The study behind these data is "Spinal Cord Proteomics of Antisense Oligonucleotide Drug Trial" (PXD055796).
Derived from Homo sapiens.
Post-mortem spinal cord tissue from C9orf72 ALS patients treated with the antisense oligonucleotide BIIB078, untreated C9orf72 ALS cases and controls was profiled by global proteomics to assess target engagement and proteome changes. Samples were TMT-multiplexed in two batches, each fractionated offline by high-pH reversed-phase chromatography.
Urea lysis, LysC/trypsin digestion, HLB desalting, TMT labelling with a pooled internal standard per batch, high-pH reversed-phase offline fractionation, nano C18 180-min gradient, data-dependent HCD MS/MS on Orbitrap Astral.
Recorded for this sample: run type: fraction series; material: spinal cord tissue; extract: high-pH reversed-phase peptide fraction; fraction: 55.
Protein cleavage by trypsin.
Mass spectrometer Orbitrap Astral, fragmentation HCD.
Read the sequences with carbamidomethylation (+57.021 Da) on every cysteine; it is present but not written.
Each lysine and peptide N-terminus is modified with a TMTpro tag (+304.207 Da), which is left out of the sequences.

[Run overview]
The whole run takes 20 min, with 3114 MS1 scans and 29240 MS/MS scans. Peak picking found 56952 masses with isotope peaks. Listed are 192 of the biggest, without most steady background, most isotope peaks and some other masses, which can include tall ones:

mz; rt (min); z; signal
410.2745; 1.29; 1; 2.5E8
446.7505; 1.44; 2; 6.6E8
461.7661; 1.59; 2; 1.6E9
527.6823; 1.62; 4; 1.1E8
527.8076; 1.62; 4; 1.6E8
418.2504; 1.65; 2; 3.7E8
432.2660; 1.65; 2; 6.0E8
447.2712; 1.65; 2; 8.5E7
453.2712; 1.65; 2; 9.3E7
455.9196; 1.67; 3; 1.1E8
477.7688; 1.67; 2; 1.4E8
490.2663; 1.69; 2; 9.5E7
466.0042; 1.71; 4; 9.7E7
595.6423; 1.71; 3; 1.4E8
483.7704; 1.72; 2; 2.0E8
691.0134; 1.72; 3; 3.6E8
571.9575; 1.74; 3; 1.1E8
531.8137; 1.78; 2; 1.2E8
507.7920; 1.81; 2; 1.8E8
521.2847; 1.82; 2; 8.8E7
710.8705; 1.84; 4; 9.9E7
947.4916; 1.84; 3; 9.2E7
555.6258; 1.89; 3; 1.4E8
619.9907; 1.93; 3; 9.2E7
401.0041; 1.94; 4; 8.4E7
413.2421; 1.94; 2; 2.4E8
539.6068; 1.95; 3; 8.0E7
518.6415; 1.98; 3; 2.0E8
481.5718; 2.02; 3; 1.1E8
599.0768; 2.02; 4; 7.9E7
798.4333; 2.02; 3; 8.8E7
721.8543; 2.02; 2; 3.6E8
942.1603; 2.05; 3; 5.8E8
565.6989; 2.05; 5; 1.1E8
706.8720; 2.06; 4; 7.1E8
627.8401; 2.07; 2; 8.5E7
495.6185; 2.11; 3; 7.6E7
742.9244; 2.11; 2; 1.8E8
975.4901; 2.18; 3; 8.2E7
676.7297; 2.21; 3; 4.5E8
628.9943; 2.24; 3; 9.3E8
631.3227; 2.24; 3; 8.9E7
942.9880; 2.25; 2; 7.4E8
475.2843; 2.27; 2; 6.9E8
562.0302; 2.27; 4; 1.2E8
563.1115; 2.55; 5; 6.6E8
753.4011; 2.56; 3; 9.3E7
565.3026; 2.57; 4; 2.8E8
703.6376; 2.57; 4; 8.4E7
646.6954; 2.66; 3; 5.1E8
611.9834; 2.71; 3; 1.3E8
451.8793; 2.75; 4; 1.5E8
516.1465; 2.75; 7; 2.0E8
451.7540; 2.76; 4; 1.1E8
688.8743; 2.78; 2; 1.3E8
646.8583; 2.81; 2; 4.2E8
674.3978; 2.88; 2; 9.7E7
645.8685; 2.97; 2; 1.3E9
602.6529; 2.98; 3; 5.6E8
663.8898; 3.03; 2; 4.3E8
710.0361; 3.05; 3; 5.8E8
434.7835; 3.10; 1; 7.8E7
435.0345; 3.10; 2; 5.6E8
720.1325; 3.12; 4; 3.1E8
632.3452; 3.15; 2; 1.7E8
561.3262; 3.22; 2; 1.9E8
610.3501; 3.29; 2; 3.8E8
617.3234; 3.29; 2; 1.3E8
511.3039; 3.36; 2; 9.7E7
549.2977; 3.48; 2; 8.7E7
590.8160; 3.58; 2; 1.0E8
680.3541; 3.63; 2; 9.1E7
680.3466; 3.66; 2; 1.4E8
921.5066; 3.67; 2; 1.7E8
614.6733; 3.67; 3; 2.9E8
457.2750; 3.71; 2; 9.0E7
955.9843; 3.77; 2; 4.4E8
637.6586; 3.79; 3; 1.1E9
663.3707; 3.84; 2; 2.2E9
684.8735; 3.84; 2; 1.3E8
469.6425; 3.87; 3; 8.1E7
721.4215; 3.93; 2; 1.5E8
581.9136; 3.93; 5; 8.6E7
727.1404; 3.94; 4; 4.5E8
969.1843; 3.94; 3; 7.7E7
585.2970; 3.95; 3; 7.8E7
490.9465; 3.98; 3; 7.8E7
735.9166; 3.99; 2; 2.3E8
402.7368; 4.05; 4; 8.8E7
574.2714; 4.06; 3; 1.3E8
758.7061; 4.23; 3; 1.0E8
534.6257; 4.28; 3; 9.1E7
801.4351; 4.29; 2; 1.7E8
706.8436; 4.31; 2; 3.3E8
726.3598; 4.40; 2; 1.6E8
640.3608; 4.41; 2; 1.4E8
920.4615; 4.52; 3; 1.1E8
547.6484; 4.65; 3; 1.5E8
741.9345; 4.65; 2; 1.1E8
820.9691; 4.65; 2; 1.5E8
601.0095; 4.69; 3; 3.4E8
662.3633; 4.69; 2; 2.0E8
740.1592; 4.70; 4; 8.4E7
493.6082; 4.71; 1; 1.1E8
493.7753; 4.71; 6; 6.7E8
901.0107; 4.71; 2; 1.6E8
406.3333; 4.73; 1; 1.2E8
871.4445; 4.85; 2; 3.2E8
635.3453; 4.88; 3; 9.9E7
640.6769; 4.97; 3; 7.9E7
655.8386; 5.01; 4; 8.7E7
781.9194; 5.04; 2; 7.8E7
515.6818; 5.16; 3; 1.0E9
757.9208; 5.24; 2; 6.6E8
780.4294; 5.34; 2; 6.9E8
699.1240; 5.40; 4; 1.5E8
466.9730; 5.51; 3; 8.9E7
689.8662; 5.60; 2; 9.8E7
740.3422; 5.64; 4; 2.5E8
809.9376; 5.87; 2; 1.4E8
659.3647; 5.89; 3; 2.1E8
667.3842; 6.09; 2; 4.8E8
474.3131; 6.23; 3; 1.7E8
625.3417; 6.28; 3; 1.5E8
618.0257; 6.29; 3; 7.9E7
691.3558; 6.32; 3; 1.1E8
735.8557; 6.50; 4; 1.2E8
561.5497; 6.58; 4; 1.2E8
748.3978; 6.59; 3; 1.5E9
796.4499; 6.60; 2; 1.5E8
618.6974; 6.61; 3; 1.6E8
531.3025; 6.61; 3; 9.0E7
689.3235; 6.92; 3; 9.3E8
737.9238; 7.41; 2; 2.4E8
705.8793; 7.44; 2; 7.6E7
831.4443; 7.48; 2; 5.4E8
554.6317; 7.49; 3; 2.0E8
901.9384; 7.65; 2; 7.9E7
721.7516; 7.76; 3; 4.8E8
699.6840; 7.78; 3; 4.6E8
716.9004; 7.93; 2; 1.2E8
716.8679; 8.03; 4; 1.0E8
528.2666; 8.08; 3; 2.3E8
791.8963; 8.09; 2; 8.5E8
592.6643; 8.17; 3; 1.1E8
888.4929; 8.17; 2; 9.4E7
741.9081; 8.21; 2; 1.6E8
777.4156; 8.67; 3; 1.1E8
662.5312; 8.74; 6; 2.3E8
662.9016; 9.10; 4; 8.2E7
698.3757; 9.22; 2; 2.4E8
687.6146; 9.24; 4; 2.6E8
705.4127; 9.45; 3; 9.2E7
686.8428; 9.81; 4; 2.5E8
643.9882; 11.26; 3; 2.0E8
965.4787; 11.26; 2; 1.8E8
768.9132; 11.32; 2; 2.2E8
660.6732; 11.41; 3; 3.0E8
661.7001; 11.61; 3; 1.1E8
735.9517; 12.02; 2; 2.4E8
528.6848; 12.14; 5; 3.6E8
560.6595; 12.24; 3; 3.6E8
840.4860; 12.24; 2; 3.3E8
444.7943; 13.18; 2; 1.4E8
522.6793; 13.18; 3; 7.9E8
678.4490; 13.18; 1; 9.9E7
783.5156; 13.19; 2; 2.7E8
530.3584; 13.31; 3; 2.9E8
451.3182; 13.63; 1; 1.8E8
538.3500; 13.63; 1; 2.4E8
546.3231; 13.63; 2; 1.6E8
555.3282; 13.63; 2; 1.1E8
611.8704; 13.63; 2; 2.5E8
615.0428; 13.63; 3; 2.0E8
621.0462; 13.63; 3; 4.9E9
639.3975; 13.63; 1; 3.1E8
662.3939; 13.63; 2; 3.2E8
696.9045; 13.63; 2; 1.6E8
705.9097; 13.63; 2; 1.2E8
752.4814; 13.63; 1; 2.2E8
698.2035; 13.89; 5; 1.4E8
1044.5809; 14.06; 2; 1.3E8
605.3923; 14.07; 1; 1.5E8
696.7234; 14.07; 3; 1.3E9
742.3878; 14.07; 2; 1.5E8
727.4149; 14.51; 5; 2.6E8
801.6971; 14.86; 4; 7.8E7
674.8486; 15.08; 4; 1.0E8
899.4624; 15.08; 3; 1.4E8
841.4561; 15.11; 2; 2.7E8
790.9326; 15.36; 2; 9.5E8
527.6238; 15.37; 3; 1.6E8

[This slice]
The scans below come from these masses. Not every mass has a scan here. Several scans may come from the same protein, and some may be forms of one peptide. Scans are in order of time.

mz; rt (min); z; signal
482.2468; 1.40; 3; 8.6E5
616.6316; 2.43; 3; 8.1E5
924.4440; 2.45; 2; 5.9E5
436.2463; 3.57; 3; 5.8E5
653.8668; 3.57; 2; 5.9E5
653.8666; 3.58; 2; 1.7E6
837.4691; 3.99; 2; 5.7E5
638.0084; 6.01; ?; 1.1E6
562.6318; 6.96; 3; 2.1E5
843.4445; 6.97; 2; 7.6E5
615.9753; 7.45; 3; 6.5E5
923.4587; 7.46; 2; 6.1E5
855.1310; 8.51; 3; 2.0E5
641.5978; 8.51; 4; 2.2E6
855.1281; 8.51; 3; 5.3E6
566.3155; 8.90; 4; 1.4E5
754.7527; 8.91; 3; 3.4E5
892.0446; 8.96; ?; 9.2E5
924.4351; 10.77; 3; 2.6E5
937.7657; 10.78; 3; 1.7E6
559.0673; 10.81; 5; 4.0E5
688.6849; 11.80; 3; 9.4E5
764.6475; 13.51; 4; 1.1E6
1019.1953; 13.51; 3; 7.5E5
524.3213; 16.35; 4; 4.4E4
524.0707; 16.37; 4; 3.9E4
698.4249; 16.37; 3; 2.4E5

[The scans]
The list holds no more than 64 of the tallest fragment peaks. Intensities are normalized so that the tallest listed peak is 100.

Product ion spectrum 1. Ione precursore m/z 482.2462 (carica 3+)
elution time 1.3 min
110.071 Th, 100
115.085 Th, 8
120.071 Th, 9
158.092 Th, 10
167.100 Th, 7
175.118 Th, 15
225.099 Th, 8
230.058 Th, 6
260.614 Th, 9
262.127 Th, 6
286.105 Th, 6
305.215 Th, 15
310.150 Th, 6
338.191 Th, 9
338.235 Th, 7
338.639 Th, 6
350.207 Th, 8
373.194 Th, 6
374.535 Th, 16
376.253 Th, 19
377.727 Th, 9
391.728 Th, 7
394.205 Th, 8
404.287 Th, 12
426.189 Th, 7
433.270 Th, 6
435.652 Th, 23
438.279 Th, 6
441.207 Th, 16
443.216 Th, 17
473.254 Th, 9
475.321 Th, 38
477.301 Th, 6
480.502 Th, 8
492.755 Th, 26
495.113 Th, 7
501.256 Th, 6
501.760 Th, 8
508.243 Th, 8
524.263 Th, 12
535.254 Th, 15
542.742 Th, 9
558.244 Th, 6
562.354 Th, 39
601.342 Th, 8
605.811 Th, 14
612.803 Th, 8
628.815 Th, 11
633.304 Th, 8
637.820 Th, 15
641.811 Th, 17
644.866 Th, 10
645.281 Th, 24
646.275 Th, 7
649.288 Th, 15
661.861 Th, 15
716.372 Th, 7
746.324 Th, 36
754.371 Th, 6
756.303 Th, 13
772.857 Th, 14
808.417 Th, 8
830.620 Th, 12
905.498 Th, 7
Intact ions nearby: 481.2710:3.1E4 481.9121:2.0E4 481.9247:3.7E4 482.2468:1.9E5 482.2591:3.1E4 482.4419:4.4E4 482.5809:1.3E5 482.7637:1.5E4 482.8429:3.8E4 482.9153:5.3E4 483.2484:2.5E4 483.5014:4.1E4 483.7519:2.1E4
Fragment ions: y1 (175.118), y3 (443.216), y4 (558.244), y5 (645.281), y6 (746.324), y9^2 (535.254), b1 (376.253), b2 (475.321), b3 (562.354), b4^2 (350.207), b7^2 (501.760), y1-NH3 (158.092), y3-NH3 (426.189), b5-H2O^2 (391.728), b7-H2O^2 (492.755), internal SH (225.099), immonium H (110.071), cleaved tag (305.215)
Proposed peptide: AVSHTSDMHR (99%)
Protein: Adenylyl cyclase-associated protein 1 (CAP1, Q01518)

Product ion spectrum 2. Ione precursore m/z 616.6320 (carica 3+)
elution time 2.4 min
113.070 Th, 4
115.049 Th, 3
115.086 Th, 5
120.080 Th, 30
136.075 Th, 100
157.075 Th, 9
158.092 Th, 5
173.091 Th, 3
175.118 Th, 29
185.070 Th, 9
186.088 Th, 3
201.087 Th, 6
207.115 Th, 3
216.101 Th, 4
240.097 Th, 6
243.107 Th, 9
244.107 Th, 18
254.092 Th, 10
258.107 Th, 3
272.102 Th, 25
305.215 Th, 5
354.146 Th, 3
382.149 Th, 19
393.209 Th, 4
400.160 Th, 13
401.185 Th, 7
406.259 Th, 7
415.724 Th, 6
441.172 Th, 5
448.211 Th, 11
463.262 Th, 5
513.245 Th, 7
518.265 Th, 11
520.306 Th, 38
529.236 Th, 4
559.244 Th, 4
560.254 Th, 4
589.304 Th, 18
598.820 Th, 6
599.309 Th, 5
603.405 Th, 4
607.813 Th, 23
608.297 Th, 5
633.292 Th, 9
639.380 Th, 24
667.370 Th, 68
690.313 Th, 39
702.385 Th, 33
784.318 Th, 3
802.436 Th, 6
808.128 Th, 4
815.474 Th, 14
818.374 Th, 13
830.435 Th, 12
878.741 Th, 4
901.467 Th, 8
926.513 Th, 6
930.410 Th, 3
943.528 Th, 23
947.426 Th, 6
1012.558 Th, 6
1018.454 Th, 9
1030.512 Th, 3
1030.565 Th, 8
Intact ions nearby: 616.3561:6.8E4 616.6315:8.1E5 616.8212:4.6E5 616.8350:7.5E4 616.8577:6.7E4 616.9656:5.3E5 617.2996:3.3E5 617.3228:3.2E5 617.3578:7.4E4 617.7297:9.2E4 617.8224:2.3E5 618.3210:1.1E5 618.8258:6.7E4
Fragment ions: y1 (175.118), y4 (448.211), y6 (633.292), y7 (690.313), y8 (818.374), y9 (947.426), y10 (1018.454), b1 (406.259), b2 (520.306), b3 (667.370), b4 (830.435), b5 (901.467), b6 (1030.512), y1-NH3 (158.092), y4-NH3^2 (216.101), y5-NH3 (559.244), a3 (639.380), a4 (802.436), internal GG (115.049), internal AE-CO (173.091), internal QG (186.088), internal AE (201.087), internal EQ-H2O (240.097), internal QGG (243.107), internal EQ (258.107), immonium F (120.080), immonium Y (136.075), cleaved tag (305.215)
Proposed peptide: TNFYAEQGGQASDR (99%)
Protein: Alanine--tRNA ligase, mitochondrial (AARS2, Q5JTZ9)

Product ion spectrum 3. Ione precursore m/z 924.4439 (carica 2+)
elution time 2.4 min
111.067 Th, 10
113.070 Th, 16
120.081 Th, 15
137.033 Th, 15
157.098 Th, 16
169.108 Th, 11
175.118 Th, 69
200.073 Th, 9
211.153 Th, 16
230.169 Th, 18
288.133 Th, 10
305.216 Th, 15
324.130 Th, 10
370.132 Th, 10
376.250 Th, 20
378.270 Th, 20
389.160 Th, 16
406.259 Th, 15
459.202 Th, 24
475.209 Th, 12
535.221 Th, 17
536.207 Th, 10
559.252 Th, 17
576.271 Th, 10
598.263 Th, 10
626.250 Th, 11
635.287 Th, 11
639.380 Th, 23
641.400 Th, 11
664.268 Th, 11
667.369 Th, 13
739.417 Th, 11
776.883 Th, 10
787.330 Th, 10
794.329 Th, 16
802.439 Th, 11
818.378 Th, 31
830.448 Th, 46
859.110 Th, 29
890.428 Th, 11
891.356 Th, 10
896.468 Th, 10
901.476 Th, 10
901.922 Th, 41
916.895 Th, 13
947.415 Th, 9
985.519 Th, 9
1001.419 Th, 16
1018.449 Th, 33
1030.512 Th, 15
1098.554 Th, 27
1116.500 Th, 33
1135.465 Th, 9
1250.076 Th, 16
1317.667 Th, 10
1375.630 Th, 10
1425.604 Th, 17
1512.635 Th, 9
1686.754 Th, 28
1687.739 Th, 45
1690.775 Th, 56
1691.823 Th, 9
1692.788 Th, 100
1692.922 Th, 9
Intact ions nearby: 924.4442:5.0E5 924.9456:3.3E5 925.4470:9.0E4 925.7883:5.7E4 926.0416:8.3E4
The same neutral mass as scan 2, at another charge and at about the same time. Recurring here: that scan's b1, b3, b5, b6, y1, y8, y9 and y10.
Fragment ions: y1 (175.118), y5 (576.271), y8 (818.378), y9 (947.415), y10 (1018.449), b1 (406.259), b3 (667.369), b5 (901.476), b6 (1030.512), y5-NH3 (559.252), y10-NH3 (1001.419), y13-NH3 (1425.604), a1 (378.270), a3 (639.380), immonium F (120.081), cleaved tag (305.216)
Proposed peptide: TNFYAEQGGQASDR (99%)
Protein: Alanine--tRNA ligase, mitochondrial (AARS2, Q5JTZ9)

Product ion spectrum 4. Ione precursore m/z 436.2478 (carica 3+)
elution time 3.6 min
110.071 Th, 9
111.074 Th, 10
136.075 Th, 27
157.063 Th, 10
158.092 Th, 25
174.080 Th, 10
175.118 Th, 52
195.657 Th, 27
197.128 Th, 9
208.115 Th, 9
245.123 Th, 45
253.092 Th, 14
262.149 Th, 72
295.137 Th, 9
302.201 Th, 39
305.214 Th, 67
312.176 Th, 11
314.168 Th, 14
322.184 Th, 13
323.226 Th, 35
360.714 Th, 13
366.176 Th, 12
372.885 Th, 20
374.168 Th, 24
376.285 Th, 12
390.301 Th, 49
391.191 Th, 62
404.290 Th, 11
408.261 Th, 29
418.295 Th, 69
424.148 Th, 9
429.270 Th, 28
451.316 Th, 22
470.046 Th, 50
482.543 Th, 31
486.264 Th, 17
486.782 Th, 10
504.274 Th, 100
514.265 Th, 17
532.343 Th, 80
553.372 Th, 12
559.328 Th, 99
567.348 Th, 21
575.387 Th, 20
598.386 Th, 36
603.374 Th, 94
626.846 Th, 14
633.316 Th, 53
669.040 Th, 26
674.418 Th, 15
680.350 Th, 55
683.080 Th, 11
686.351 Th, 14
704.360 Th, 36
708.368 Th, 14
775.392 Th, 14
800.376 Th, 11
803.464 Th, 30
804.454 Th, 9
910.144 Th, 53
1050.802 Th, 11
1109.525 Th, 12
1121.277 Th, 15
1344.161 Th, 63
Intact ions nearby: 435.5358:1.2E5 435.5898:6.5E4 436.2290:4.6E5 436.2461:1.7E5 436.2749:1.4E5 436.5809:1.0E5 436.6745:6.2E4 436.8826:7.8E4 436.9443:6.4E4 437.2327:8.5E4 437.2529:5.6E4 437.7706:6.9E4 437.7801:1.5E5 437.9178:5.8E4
Fragment ions: y1 (175.118), y2 (262.149), y3 (391.191), y4 (504.274), y5 (633.316), y6 (704.360), y7 (775.392), b1 (418.295), b2 (532.343), b3 (603.374), b4 (674.418), y1-NH3 (158.092), y2-NH3 (245.123), y3-NH3 (374.168), y4-H2O (486.264), y6-H2O (686.351), a1 (390.301), a3 (575.387), internal AEI (314.168), cleaved tag (305.214)
Proposed peptide: INAAEIESR (99%)
Protein: Tyrosine-protein phosphatase non-receptor type 11 (PTPN11, Q06124)

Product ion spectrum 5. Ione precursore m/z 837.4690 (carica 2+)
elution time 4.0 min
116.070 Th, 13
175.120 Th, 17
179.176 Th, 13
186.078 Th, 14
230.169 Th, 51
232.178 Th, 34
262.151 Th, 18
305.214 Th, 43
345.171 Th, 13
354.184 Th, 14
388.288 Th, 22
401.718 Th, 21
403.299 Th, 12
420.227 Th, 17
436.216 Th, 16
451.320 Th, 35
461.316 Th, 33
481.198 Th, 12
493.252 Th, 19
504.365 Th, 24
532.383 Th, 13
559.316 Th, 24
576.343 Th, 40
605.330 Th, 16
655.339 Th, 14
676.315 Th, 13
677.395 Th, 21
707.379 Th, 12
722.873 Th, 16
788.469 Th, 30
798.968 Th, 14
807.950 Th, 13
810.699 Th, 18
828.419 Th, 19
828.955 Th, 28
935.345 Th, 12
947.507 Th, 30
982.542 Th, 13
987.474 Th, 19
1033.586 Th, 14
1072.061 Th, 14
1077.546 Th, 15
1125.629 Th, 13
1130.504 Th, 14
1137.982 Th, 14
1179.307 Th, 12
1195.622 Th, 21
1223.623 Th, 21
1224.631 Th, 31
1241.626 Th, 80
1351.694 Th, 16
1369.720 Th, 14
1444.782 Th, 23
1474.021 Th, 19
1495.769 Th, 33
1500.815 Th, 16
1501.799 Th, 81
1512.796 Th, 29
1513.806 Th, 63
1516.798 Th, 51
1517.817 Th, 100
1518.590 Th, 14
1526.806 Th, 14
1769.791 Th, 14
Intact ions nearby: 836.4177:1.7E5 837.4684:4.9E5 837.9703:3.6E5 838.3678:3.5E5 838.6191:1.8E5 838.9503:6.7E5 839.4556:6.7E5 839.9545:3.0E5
Fragment ions: y1 (451.320), b1 (461.316), b2 (576.343), b5 (947.507), b7 (1223.623), y4-NH3^2 (420.227), y7-H2O (1195.622), b2-NH3 (559.316), b6-NH3 (1077.546), a3 (677.395), p-NH3^2 (828.955), cleaved tag (305.214)
Proposed peptide: RDELEFEK (25%) or another sequence or form (75%)
Protein: Fasciculation and elongation protein zeta-1 (FEZ1, Q99689) (or a close relative), if the peptide is right

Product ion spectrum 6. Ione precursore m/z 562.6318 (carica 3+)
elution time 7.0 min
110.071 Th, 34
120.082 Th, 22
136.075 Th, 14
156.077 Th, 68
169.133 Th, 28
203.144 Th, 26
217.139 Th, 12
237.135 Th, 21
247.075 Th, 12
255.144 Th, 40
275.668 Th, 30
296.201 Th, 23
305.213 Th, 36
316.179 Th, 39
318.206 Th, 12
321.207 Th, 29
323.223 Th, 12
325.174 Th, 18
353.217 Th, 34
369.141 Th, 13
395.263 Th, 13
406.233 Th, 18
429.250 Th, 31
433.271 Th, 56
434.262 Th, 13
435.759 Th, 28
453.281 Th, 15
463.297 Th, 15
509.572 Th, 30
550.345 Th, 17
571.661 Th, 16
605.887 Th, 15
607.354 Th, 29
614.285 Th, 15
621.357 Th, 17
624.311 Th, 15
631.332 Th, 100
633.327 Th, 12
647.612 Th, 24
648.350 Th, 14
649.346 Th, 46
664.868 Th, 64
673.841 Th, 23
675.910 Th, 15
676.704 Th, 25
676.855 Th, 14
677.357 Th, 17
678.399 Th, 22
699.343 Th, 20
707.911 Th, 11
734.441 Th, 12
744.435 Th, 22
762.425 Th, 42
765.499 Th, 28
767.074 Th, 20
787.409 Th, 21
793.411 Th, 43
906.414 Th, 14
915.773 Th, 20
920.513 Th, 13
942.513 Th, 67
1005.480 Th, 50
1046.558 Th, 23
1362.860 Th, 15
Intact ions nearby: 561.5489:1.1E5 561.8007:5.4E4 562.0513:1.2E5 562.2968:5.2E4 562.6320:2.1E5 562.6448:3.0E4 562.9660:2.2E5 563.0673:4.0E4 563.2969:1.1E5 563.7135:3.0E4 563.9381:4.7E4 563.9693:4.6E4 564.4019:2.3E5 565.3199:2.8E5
Fragment ions: y1 (156.077), y2 (255.144), y4 (453.281), y5^2 (275.668), y6 (607.354), y7 (678.399), y8 (793.411), b1 (433.271), b3 (649.346), b4 (762.425), y2-H2O (237.135), b3-H2O (631.332), a3 (621.357), internal GPVV (353.217), internal PVVV (395.263), immonium H (110.071), cleaved tag (305.213)
Proposed peptide: QESIMDAGPVVVH (99%)
Protein: Tyrosine-protein phosphatase non-receptor type 11 (PTPN11, Q06124)

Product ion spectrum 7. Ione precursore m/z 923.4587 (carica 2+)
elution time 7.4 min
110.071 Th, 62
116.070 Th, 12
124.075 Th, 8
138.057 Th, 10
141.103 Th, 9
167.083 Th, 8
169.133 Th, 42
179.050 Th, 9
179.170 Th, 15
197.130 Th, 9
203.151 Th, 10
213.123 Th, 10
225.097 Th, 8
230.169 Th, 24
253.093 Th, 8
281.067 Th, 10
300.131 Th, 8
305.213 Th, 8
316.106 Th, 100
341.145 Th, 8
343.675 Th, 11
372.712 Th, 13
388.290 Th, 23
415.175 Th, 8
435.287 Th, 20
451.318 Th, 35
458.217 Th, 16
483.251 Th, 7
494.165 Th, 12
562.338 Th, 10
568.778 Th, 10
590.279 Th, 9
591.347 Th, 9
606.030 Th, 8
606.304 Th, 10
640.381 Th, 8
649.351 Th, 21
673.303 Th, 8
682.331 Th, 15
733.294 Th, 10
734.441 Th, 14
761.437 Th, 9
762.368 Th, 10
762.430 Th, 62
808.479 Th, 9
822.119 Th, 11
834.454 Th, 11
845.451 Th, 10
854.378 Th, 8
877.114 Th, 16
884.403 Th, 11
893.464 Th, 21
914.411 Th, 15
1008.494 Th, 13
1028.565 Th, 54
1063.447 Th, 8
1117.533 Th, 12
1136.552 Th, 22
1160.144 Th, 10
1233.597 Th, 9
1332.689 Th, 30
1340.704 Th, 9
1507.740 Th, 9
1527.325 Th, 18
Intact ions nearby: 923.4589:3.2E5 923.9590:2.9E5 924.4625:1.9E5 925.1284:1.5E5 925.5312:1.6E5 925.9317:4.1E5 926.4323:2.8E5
Against scan 6, the neutral mass is about 160.03 Da heavier. Recurring here: that scan's b3 and b4. Moved by the same mass: that scan's y1 to 316.106 (y2 here), y2 to 415.175 (y3 here).
Fragment ions: y1 (179.050), y2 (316.106), y3 (415.175), b3 (649.351), b4 (762.430), b5 (893.464), b6 (1008.494), b8 (1136.552), b9 (1233.597), b10 (1332.689), b13^2 (834.454), y11-H2O^2 (590.279), internal DAGP (341.145), immonium H (110.071), cleaved tag (305.213)
Proposed peptide: QESIMDAGPVVVHC (99%)
Protein: Tyrosine-protein phosphatase non-receptor type 11 (PTPN11, Q06124)

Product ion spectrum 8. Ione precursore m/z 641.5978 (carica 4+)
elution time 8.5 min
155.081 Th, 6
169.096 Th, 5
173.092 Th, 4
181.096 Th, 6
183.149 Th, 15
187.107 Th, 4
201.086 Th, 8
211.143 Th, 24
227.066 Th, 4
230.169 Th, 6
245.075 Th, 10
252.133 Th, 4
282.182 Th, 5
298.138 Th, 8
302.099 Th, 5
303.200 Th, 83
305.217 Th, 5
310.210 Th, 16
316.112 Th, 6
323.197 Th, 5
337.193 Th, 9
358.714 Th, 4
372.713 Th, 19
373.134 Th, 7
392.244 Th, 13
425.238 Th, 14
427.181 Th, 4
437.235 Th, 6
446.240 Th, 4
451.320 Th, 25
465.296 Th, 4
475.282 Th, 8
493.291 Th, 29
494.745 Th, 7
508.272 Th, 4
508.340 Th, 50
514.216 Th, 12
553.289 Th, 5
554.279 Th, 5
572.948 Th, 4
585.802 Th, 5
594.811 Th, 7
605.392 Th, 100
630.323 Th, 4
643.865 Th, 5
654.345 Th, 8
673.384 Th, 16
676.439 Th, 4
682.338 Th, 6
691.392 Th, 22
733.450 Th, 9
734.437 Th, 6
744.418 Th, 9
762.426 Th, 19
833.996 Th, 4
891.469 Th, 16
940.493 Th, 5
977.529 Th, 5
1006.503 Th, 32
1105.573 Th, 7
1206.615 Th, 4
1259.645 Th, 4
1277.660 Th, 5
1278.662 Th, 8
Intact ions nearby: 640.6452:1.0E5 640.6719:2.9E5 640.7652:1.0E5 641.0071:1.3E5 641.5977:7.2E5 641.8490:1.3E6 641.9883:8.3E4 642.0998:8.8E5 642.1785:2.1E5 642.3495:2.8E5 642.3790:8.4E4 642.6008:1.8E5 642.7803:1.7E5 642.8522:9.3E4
Fragment ions: y1 (451.320), y2 (508.340), y3 (605.392), y3^2 (303.200), y4 (676.439), y5 (733.450), y7 (977.529), y10^2 (643.865), b1 (392.244), b2 (493.291), b4 (691.392), b5 (762.426), b6 (891.469), b7 (1006.503), b8 (1105.573), b9 (1206.615), b10 (1277.660), y5-NH3^2 (358.714), b2-H2O (475.282), b4-H2O (673.384), b5-H2O (744.418), b10-H2O (1259.645), a2 (465.296), a5 (734.437), internal PG (155.081), internal AP (169.096), internal TA (173.092), internal PL-CO (183.149), internal AE (201.086), internal PL (211.143), internal ED-H2O (227.066), internal ED (245.075), internal APL (282.182), internal DEG (302.099), internal PLV (310.210), internal AED (316.112), internal DEGA (373.134), internal PLVD (425.238), internal PTAED (514.216), internal PLVDE (554.279)
Proposed peptide: STPTAEDVTAPLVDEGAPGK (99%)
Protein: Microtubule-associated protein tau (MAPT, P10636)

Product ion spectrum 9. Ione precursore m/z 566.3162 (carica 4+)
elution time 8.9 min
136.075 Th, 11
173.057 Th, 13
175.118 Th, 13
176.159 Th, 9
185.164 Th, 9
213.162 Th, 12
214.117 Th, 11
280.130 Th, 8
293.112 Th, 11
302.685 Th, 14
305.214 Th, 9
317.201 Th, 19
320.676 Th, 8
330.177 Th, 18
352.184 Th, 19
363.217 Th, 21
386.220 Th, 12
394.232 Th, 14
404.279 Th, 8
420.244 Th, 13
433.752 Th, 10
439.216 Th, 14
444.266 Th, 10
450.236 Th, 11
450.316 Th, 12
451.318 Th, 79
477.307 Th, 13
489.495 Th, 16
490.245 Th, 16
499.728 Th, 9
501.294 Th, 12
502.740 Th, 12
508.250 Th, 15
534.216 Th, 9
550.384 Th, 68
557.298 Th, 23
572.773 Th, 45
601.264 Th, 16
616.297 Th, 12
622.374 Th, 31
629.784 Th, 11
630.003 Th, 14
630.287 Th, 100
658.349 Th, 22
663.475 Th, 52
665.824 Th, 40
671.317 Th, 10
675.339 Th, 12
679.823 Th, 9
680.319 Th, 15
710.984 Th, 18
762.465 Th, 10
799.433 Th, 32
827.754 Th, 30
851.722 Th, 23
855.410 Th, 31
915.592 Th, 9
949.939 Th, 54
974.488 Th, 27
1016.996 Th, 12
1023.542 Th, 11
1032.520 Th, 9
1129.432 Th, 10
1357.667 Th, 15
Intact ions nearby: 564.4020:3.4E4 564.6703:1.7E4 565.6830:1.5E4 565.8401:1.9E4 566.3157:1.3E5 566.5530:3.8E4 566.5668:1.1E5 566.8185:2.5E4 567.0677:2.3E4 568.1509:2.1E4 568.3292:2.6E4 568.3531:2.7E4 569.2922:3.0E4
Fragment ions: y1 (451.318), y2 (550.384), y3 (663.475), b1 (420.244), b2 (557.298), b3 (658.349), b4^2 (386.220), b6^2 (508.250), b7^2 (572.773), b8^2 (630.287), b9^2 (679.823), b3-H2O^2 (320.676), cleaved tag (305.214)
Proposed peptide: DHTLEDEDVIQIVK (99%)
Protein: Developmentally-regulated GTP-binding protein 1 (DRG1, Q9Y295)

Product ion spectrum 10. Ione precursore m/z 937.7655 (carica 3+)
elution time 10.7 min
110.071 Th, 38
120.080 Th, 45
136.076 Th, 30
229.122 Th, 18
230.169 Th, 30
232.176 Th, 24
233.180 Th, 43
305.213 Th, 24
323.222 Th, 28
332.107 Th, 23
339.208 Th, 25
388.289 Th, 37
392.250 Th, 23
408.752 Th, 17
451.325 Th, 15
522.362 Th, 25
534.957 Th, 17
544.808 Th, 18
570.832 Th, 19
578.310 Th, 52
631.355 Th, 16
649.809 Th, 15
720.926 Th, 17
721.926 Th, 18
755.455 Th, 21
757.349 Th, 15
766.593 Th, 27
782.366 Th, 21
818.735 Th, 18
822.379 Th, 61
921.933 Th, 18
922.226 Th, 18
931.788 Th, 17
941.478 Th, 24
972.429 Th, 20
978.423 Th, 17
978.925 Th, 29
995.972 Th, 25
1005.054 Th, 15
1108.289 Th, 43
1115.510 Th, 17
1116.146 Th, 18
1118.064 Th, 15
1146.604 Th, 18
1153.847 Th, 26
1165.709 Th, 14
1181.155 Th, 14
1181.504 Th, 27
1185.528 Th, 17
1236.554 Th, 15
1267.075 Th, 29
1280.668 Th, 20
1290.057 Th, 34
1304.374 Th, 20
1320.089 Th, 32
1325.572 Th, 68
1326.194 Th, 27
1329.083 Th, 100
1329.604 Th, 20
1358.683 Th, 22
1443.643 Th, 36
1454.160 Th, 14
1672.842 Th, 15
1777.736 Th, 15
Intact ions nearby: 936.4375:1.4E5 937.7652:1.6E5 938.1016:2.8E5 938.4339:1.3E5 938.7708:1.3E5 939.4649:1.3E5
Fragment ions: y1 (451.325), y2 (522.362), y11^2 (757.349), y14^2 (921.933), b1 (392.250), b3 (578.310), b5 (822.379), b8 (1185.528), p-H2O^3 (931.788), immonium F (120.080)
Proposed peptide: SGEEDFESLASQFSDCSSAK, carrying a sodium ion in place of a proton (+21.982 Da) at an undetermined site (40%) or another sequence or form (60%)
Protein: Peptidyl-prolyl cis-trans isomerase NIMA-interacting 1 (PIN1, Q13526), if the peptide is right

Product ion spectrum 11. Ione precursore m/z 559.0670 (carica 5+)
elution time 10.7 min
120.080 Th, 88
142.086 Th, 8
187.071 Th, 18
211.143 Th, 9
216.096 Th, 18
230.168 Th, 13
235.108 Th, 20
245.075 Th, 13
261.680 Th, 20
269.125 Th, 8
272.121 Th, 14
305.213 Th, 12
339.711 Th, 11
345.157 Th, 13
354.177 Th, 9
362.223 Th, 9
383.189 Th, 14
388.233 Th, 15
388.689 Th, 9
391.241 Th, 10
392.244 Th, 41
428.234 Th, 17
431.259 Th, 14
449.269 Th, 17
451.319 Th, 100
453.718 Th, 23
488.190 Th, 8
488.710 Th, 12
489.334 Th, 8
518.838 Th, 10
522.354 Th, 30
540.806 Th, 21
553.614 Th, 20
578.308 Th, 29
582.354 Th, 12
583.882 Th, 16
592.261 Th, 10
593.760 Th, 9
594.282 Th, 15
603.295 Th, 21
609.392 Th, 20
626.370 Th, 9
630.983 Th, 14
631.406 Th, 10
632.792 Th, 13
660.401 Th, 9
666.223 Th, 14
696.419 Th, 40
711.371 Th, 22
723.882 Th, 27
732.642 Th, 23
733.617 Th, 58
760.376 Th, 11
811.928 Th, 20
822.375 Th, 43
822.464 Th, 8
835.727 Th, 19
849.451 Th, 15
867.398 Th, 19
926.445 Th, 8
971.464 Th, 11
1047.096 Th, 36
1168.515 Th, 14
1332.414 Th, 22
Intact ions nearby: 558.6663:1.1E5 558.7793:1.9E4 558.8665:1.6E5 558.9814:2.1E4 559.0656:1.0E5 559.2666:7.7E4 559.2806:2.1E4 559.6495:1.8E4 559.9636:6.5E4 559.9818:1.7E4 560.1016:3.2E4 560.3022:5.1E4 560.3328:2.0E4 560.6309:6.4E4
Fragment ions: y1 (451.319), y2 (522.354), y2^2 (261.680), y3 (609.392), y4 (696.419), y6 (971.464), y8^2 (603.295), b1 (392.244), b2 (449.269), b3 (578.308), b5 (822.375), y4-H2O^2 (339.711), y8-H2O^2 (594.282), b2-H2O (431.259), internal GE (187.071), internal SQ (216.096), internal FS (235.108), internal ED (245.075), immonium F (120.080), cleaved tag (305.213)
Proposed peptide: SGEEDFESLASQFSDCSSAK picked at isotope +2 (99%)
Protein: Peptidyl-prolyl cis-trans isomerase NIMA-interacting 1 (PIN1, Q13526)

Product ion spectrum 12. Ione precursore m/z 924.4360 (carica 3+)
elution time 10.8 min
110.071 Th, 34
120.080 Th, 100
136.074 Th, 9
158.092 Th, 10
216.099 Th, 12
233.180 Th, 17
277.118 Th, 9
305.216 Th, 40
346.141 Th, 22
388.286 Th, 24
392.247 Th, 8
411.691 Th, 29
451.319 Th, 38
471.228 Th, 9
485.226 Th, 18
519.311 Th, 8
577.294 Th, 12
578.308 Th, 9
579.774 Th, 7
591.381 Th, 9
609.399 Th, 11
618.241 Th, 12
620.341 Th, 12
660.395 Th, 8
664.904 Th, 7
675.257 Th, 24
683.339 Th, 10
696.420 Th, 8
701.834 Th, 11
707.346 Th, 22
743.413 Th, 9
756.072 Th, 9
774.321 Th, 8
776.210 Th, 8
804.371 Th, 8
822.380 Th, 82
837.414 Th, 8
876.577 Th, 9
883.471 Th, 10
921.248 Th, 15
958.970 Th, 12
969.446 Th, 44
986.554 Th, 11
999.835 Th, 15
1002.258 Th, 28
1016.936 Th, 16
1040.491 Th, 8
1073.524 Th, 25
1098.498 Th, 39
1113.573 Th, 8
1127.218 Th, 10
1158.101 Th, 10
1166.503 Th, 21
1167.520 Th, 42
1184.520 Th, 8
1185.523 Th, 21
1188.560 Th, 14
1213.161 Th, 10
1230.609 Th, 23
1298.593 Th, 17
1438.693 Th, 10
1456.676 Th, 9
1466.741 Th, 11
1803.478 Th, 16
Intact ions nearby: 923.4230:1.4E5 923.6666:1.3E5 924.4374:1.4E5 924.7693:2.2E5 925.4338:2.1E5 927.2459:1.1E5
Fragment ions: y1 (451.319), y3 (609.399), y4 (696.420), y7 (1040.491), y10^2 (701.834), y13^2 (837.414), b1 (392.247), b3 (578.308), b4 (707.346), b5 (822.380), b6 (969.446), b7 (1098.498), b8 (1185.523), b9 (1298.593), b11 (1456.676), y3-H2O (591.381), b5-H2O (804.371), b8-H2O (1167.520), internal SQ (216.099), internal FE (277.118), immonium F (120.080), cleaved tag (305.216)
Proposed peptide: SGEEDFESLASQFSD[Dehydrated]CSSAK (40%) or SGEEDFESLASQFS[Dehydrated]DCSSAK (40%) or another sequence or form (20%)
Positional isomers that this scan does not fully resolve.
Protein: Peptidyl-prolyl cis-trans isomerase NIMA-interacting 1 (PIN1, Q13526), if the peptide is right

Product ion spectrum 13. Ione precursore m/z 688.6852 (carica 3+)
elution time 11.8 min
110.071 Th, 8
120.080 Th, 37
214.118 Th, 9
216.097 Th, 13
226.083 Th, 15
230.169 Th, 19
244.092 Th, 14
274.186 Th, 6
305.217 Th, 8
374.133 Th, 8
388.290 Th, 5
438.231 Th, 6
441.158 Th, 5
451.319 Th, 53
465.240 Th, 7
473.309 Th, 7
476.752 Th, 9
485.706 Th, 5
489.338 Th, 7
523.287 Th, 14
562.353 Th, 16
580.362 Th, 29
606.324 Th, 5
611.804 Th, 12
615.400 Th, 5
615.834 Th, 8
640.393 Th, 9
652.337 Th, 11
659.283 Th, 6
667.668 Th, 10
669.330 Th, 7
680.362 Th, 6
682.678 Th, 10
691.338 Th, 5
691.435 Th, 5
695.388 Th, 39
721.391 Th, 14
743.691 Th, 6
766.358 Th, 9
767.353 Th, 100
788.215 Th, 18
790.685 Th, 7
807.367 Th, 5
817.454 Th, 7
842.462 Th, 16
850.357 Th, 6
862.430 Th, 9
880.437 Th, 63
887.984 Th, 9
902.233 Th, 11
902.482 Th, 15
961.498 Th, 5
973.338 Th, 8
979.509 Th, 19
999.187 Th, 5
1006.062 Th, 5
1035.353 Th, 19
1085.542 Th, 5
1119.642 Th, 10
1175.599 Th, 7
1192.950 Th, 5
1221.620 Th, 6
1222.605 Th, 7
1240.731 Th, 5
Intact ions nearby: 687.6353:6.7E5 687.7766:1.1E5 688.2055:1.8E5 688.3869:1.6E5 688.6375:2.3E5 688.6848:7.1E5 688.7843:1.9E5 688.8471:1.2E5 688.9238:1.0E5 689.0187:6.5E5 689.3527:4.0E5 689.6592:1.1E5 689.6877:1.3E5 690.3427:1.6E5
Fragment ions: y1 (451.319), y2 (580.362), y3 (695.388), y4 (842.462), y6 (1085.542), b2 (523.287), b4 (767.353), b5 (880.437), b6 (979.509), b8 (1222.605), y2-H2O (562.353), b5-H2O (862.430), b6-H2O (961.498), p-H2O^3 (682.678), internal VN (214.118), internal NE-CO (216.097), internal NE-H2O (226.083), internal NE (244.092), immonium F (120.080)
Proposed peptide: SMEDLVNEFDEK (99%)
Protein: Fasciculation and elongation protein zeta-1 (FEZ1, Q99689)

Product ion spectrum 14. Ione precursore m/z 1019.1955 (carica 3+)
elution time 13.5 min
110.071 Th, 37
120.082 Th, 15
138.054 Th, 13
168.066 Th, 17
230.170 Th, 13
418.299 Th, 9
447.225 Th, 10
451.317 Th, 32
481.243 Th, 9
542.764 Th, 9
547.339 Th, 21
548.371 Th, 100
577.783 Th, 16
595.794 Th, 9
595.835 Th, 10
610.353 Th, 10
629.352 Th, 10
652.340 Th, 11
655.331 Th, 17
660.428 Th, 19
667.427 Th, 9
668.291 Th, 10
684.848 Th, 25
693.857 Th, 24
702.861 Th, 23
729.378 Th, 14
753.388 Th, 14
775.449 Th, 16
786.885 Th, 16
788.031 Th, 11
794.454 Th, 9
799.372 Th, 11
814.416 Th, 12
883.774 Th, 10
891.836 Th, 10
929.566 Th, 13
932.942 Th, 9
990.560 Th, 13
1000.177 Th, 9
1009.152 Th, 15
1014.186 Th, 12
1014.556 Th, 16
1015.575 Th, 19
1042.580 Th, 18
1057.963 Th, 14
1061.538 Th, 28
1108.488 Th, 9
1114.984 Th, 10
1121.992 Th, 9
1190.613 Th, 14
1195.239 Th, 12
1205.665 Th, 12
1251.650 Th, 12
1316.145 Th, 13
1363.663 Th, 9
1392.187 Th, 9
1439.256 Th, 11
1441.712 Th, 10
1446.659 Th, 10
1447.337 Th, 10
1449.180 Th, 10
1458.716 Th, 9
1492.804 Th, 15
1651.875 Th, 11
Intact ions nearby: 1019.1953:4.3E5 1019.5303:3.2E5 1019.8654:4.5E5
Fragment ions: y1 (451.317), y2 (548.371), y6 (1042.580), y11 (1651.875), b1 (418.299), b2 (547.339), b3 (660.428), b4 (775.449), b7 (1061.538), b11-NH3 (1458.716), internal ADFL (447.225), immonium H (110.071), immonium F (120.082)
Proposed peptide: IEIDNGDELTADFLYEEVHPK (99%)
Protein: Twinfilin-1 (TWF1, Q12792)

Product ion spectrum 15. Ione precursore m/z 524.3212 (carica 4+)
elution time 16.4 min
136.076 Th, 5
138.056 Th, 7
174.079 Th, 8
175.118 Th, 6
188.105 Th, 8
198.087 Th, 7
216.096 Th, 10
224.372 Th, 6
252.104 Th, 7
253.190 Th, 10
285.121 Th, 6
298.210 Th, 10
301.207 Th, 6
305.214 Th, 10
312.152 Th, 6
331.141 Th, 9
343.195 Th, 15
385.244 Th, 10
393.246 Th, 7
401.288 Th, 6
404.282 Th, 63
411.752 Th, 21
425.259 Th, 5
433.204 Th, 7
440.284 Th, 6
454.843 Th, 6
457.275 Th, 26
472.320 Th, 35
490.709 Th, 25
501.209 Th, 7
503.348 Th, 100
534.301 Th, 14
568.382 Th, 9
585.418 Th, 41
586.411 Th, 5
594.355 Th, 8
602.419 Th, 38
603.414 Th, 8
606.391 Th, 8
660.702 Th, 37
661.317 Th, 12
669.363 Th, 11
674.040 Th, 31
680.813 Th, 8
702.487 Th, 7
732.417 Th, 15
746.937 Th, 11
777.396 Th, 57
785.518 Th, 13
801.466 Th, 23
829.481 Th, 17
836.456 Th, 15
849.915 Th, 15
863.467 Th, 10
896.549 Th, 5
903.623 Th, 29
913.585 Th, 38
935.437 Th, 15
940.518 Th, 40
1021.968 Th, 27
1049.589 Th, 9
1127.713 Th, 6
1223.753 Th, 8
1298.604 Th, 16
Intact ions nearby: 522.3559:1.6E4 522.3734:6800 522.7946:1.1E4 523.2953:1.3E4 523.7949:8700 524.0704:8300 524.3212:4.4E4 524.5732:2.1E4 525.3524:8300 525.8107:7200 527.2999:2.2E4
Fragment ions: y1 (175.118), y3 (401.288), y4 (472.320), y5 (585.418), y7 (785.518), y8 (913.585), y10 (1127.713), b1 (404.282), b2 (503.348), b3 (602.419), y5-NH3 (568.382), y8-NH3 (896.549), y11-H2O (1223.753), b7-H2O (1049.589), internal IIA (298.210), internal TIQ (343.195), internal SIIA (385.244), immonium Y (136.076), cleaved tag (305.214)
Proposed peptide: VVVYSNTIQSIIAIIR picked at isotope +1 (99%)
Protein: Guanine nucleotide-binding protein G(i) subunit alpha-3 (GNAI3, P08754)

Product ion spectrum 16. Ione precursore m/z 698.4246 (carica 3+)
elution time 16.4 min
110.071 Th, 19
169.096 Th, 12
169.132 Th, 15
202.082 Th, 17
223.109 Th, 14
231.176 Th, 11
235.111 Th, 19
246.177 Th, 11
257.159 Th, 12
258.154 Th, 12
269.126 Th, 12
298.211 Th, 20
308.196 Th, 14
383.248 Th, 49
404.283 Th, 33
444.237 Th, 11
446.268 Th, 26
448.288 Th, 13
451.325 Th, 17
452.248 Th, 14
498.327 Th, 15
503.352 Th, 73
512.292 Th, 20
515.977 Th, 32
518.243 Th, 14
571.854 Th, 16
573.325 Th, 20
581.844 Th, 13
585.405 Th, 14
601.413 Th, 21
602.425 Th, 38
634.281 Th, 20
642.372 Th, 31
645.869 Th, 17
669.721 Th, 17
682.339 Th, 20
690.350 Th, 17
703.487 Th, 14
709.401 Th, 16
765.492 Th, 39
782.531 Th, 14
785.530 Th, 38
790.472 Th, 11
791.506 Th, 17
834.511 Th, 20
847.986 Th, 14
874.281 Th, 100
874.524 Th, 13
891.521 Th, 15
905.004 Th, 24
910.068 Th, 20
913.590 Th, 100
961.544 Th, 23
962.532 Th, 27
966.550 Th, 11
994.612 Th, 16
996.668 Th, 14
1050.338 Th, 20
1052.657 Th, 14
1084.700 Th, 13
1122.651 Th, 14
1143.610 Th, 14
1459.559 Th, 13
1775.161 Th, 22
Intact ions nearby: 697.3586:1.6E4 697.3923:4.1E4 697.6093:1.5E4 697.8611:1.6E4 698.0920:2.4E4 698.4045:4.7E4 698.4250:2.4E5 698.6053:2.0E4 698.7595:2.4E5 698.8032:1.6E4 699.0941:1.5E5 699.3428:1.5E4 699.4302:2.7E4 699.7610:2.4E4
Fragment ions: y5 (585.405), y7 (785.530), y8 (913.590), b1 (404.283), b2 (503.352), b3 (602.425), b4 (765.492), b6 (966.550), y8-H2O^2 (448.288), b5-H2O (834.511), internal IIA (298.211)
Proposed peptide: VVVYSNTIQSIIAIIR (99%)
Protein: Guanine nucleotide-binding protein G(i) subunit alpha-3 (GNAI3, P08754)

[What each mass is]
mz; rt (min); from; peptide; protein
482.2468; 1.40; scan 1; AVSHTSDMHR; CAP1
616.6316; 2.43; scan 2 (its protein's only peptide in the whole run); TNFYAEQGGQASDR; AARS2 (rests on one peptide)
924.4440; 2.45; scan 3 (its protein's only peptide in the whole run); TNFYAEQGGQASDR; AARS2 (rests on one peptide)
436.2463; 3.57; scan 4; INAAEIESR; PTPN11
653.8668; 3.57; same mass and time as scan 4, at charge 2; INAAEIESR; PTPN11
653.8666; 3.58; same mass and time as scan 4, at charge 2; INAAEIESR; PTPN11
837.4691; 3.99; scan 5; RDELEFEK (only a guess); FEZ1 (or a close relative), if the peptide is right
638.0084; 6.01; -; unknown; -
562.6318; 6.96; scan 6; QESIMDAGPVVVH; PTPN11
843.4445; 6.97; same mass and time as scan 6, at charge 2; QESIMDAGPVVVH; PTPN11
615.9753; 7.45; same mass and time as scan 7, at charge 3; QESIMDAGPVVVHC; PTPN11
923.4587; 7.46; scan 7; QESIMDAGPVVVHC; PTPN11
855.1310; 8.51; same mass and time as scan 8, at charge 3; STPTAEDVTAPLVDEGAPGK; MAPT
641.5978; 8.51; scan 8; STPTAEDVTAPLVDEGAPGK; MAPT
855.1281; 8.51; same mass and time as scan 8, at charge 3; STPTAEDVTAPLVDEGAPGK; MAPT
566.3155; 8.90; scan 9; DHTLEDEDVIQIVK; DRG1
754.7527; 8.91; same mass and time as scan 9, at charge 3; DHTLEDEDVIQIVK; DRG1
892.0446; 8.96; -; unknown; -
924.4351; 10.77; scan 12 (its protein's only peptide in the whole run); SGEEDFESLASQFSD[Dehydrated]CSSAK (only a guess); PIN1, if the peptide is right (rests on one peptide)
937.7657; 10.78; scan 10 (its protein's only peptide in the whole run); SGEEDFESLASQFSDCSSAK + a sodium ion in place of a proton (+21.982 Da) (site open) (only a guess); PIN1, if the peptide is right (rests on one peptide)
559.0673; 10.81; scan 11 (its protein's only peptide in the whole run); SGEEDFESLASQFSDCSSAK picked at isotope +2; PIN1 (rests on one peptide)
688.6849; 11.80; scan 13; SMEDLVNEFDEK; FEZ1
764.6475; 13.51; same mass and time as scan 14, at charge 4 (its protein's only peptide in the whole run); IEIDNGDELTADFLYEEVHPK; TWF1 (rests on one peptide)
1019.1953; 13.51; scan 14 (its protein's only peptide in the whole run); IEIDNGDELTADFLYEEVHPK; TWF1 (rests on one peptide)
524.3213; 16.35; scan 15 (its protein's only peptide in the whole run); VVVYSNTIQSIIAIIR picked at isotope +1; GNAI3 (rests on one peptide)
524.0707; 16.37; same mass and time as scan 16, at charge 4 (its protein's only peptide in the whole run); VVVYSNTIQSIIAIIR; GNAI3 (rests on one peptide)
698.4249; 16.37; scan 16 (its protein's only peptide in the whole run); VVVYSNTIQSIIAIIR; GNAI3 (rests on one peptide)

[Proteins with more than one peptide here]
- Scans 4, 6 and 7: 3 peptides of Tyrosine-protein phosphatase non-receptor type 11 (PTPN11, Q06124). These scans cover residues 221-229 and 446-459 of its 593 residues.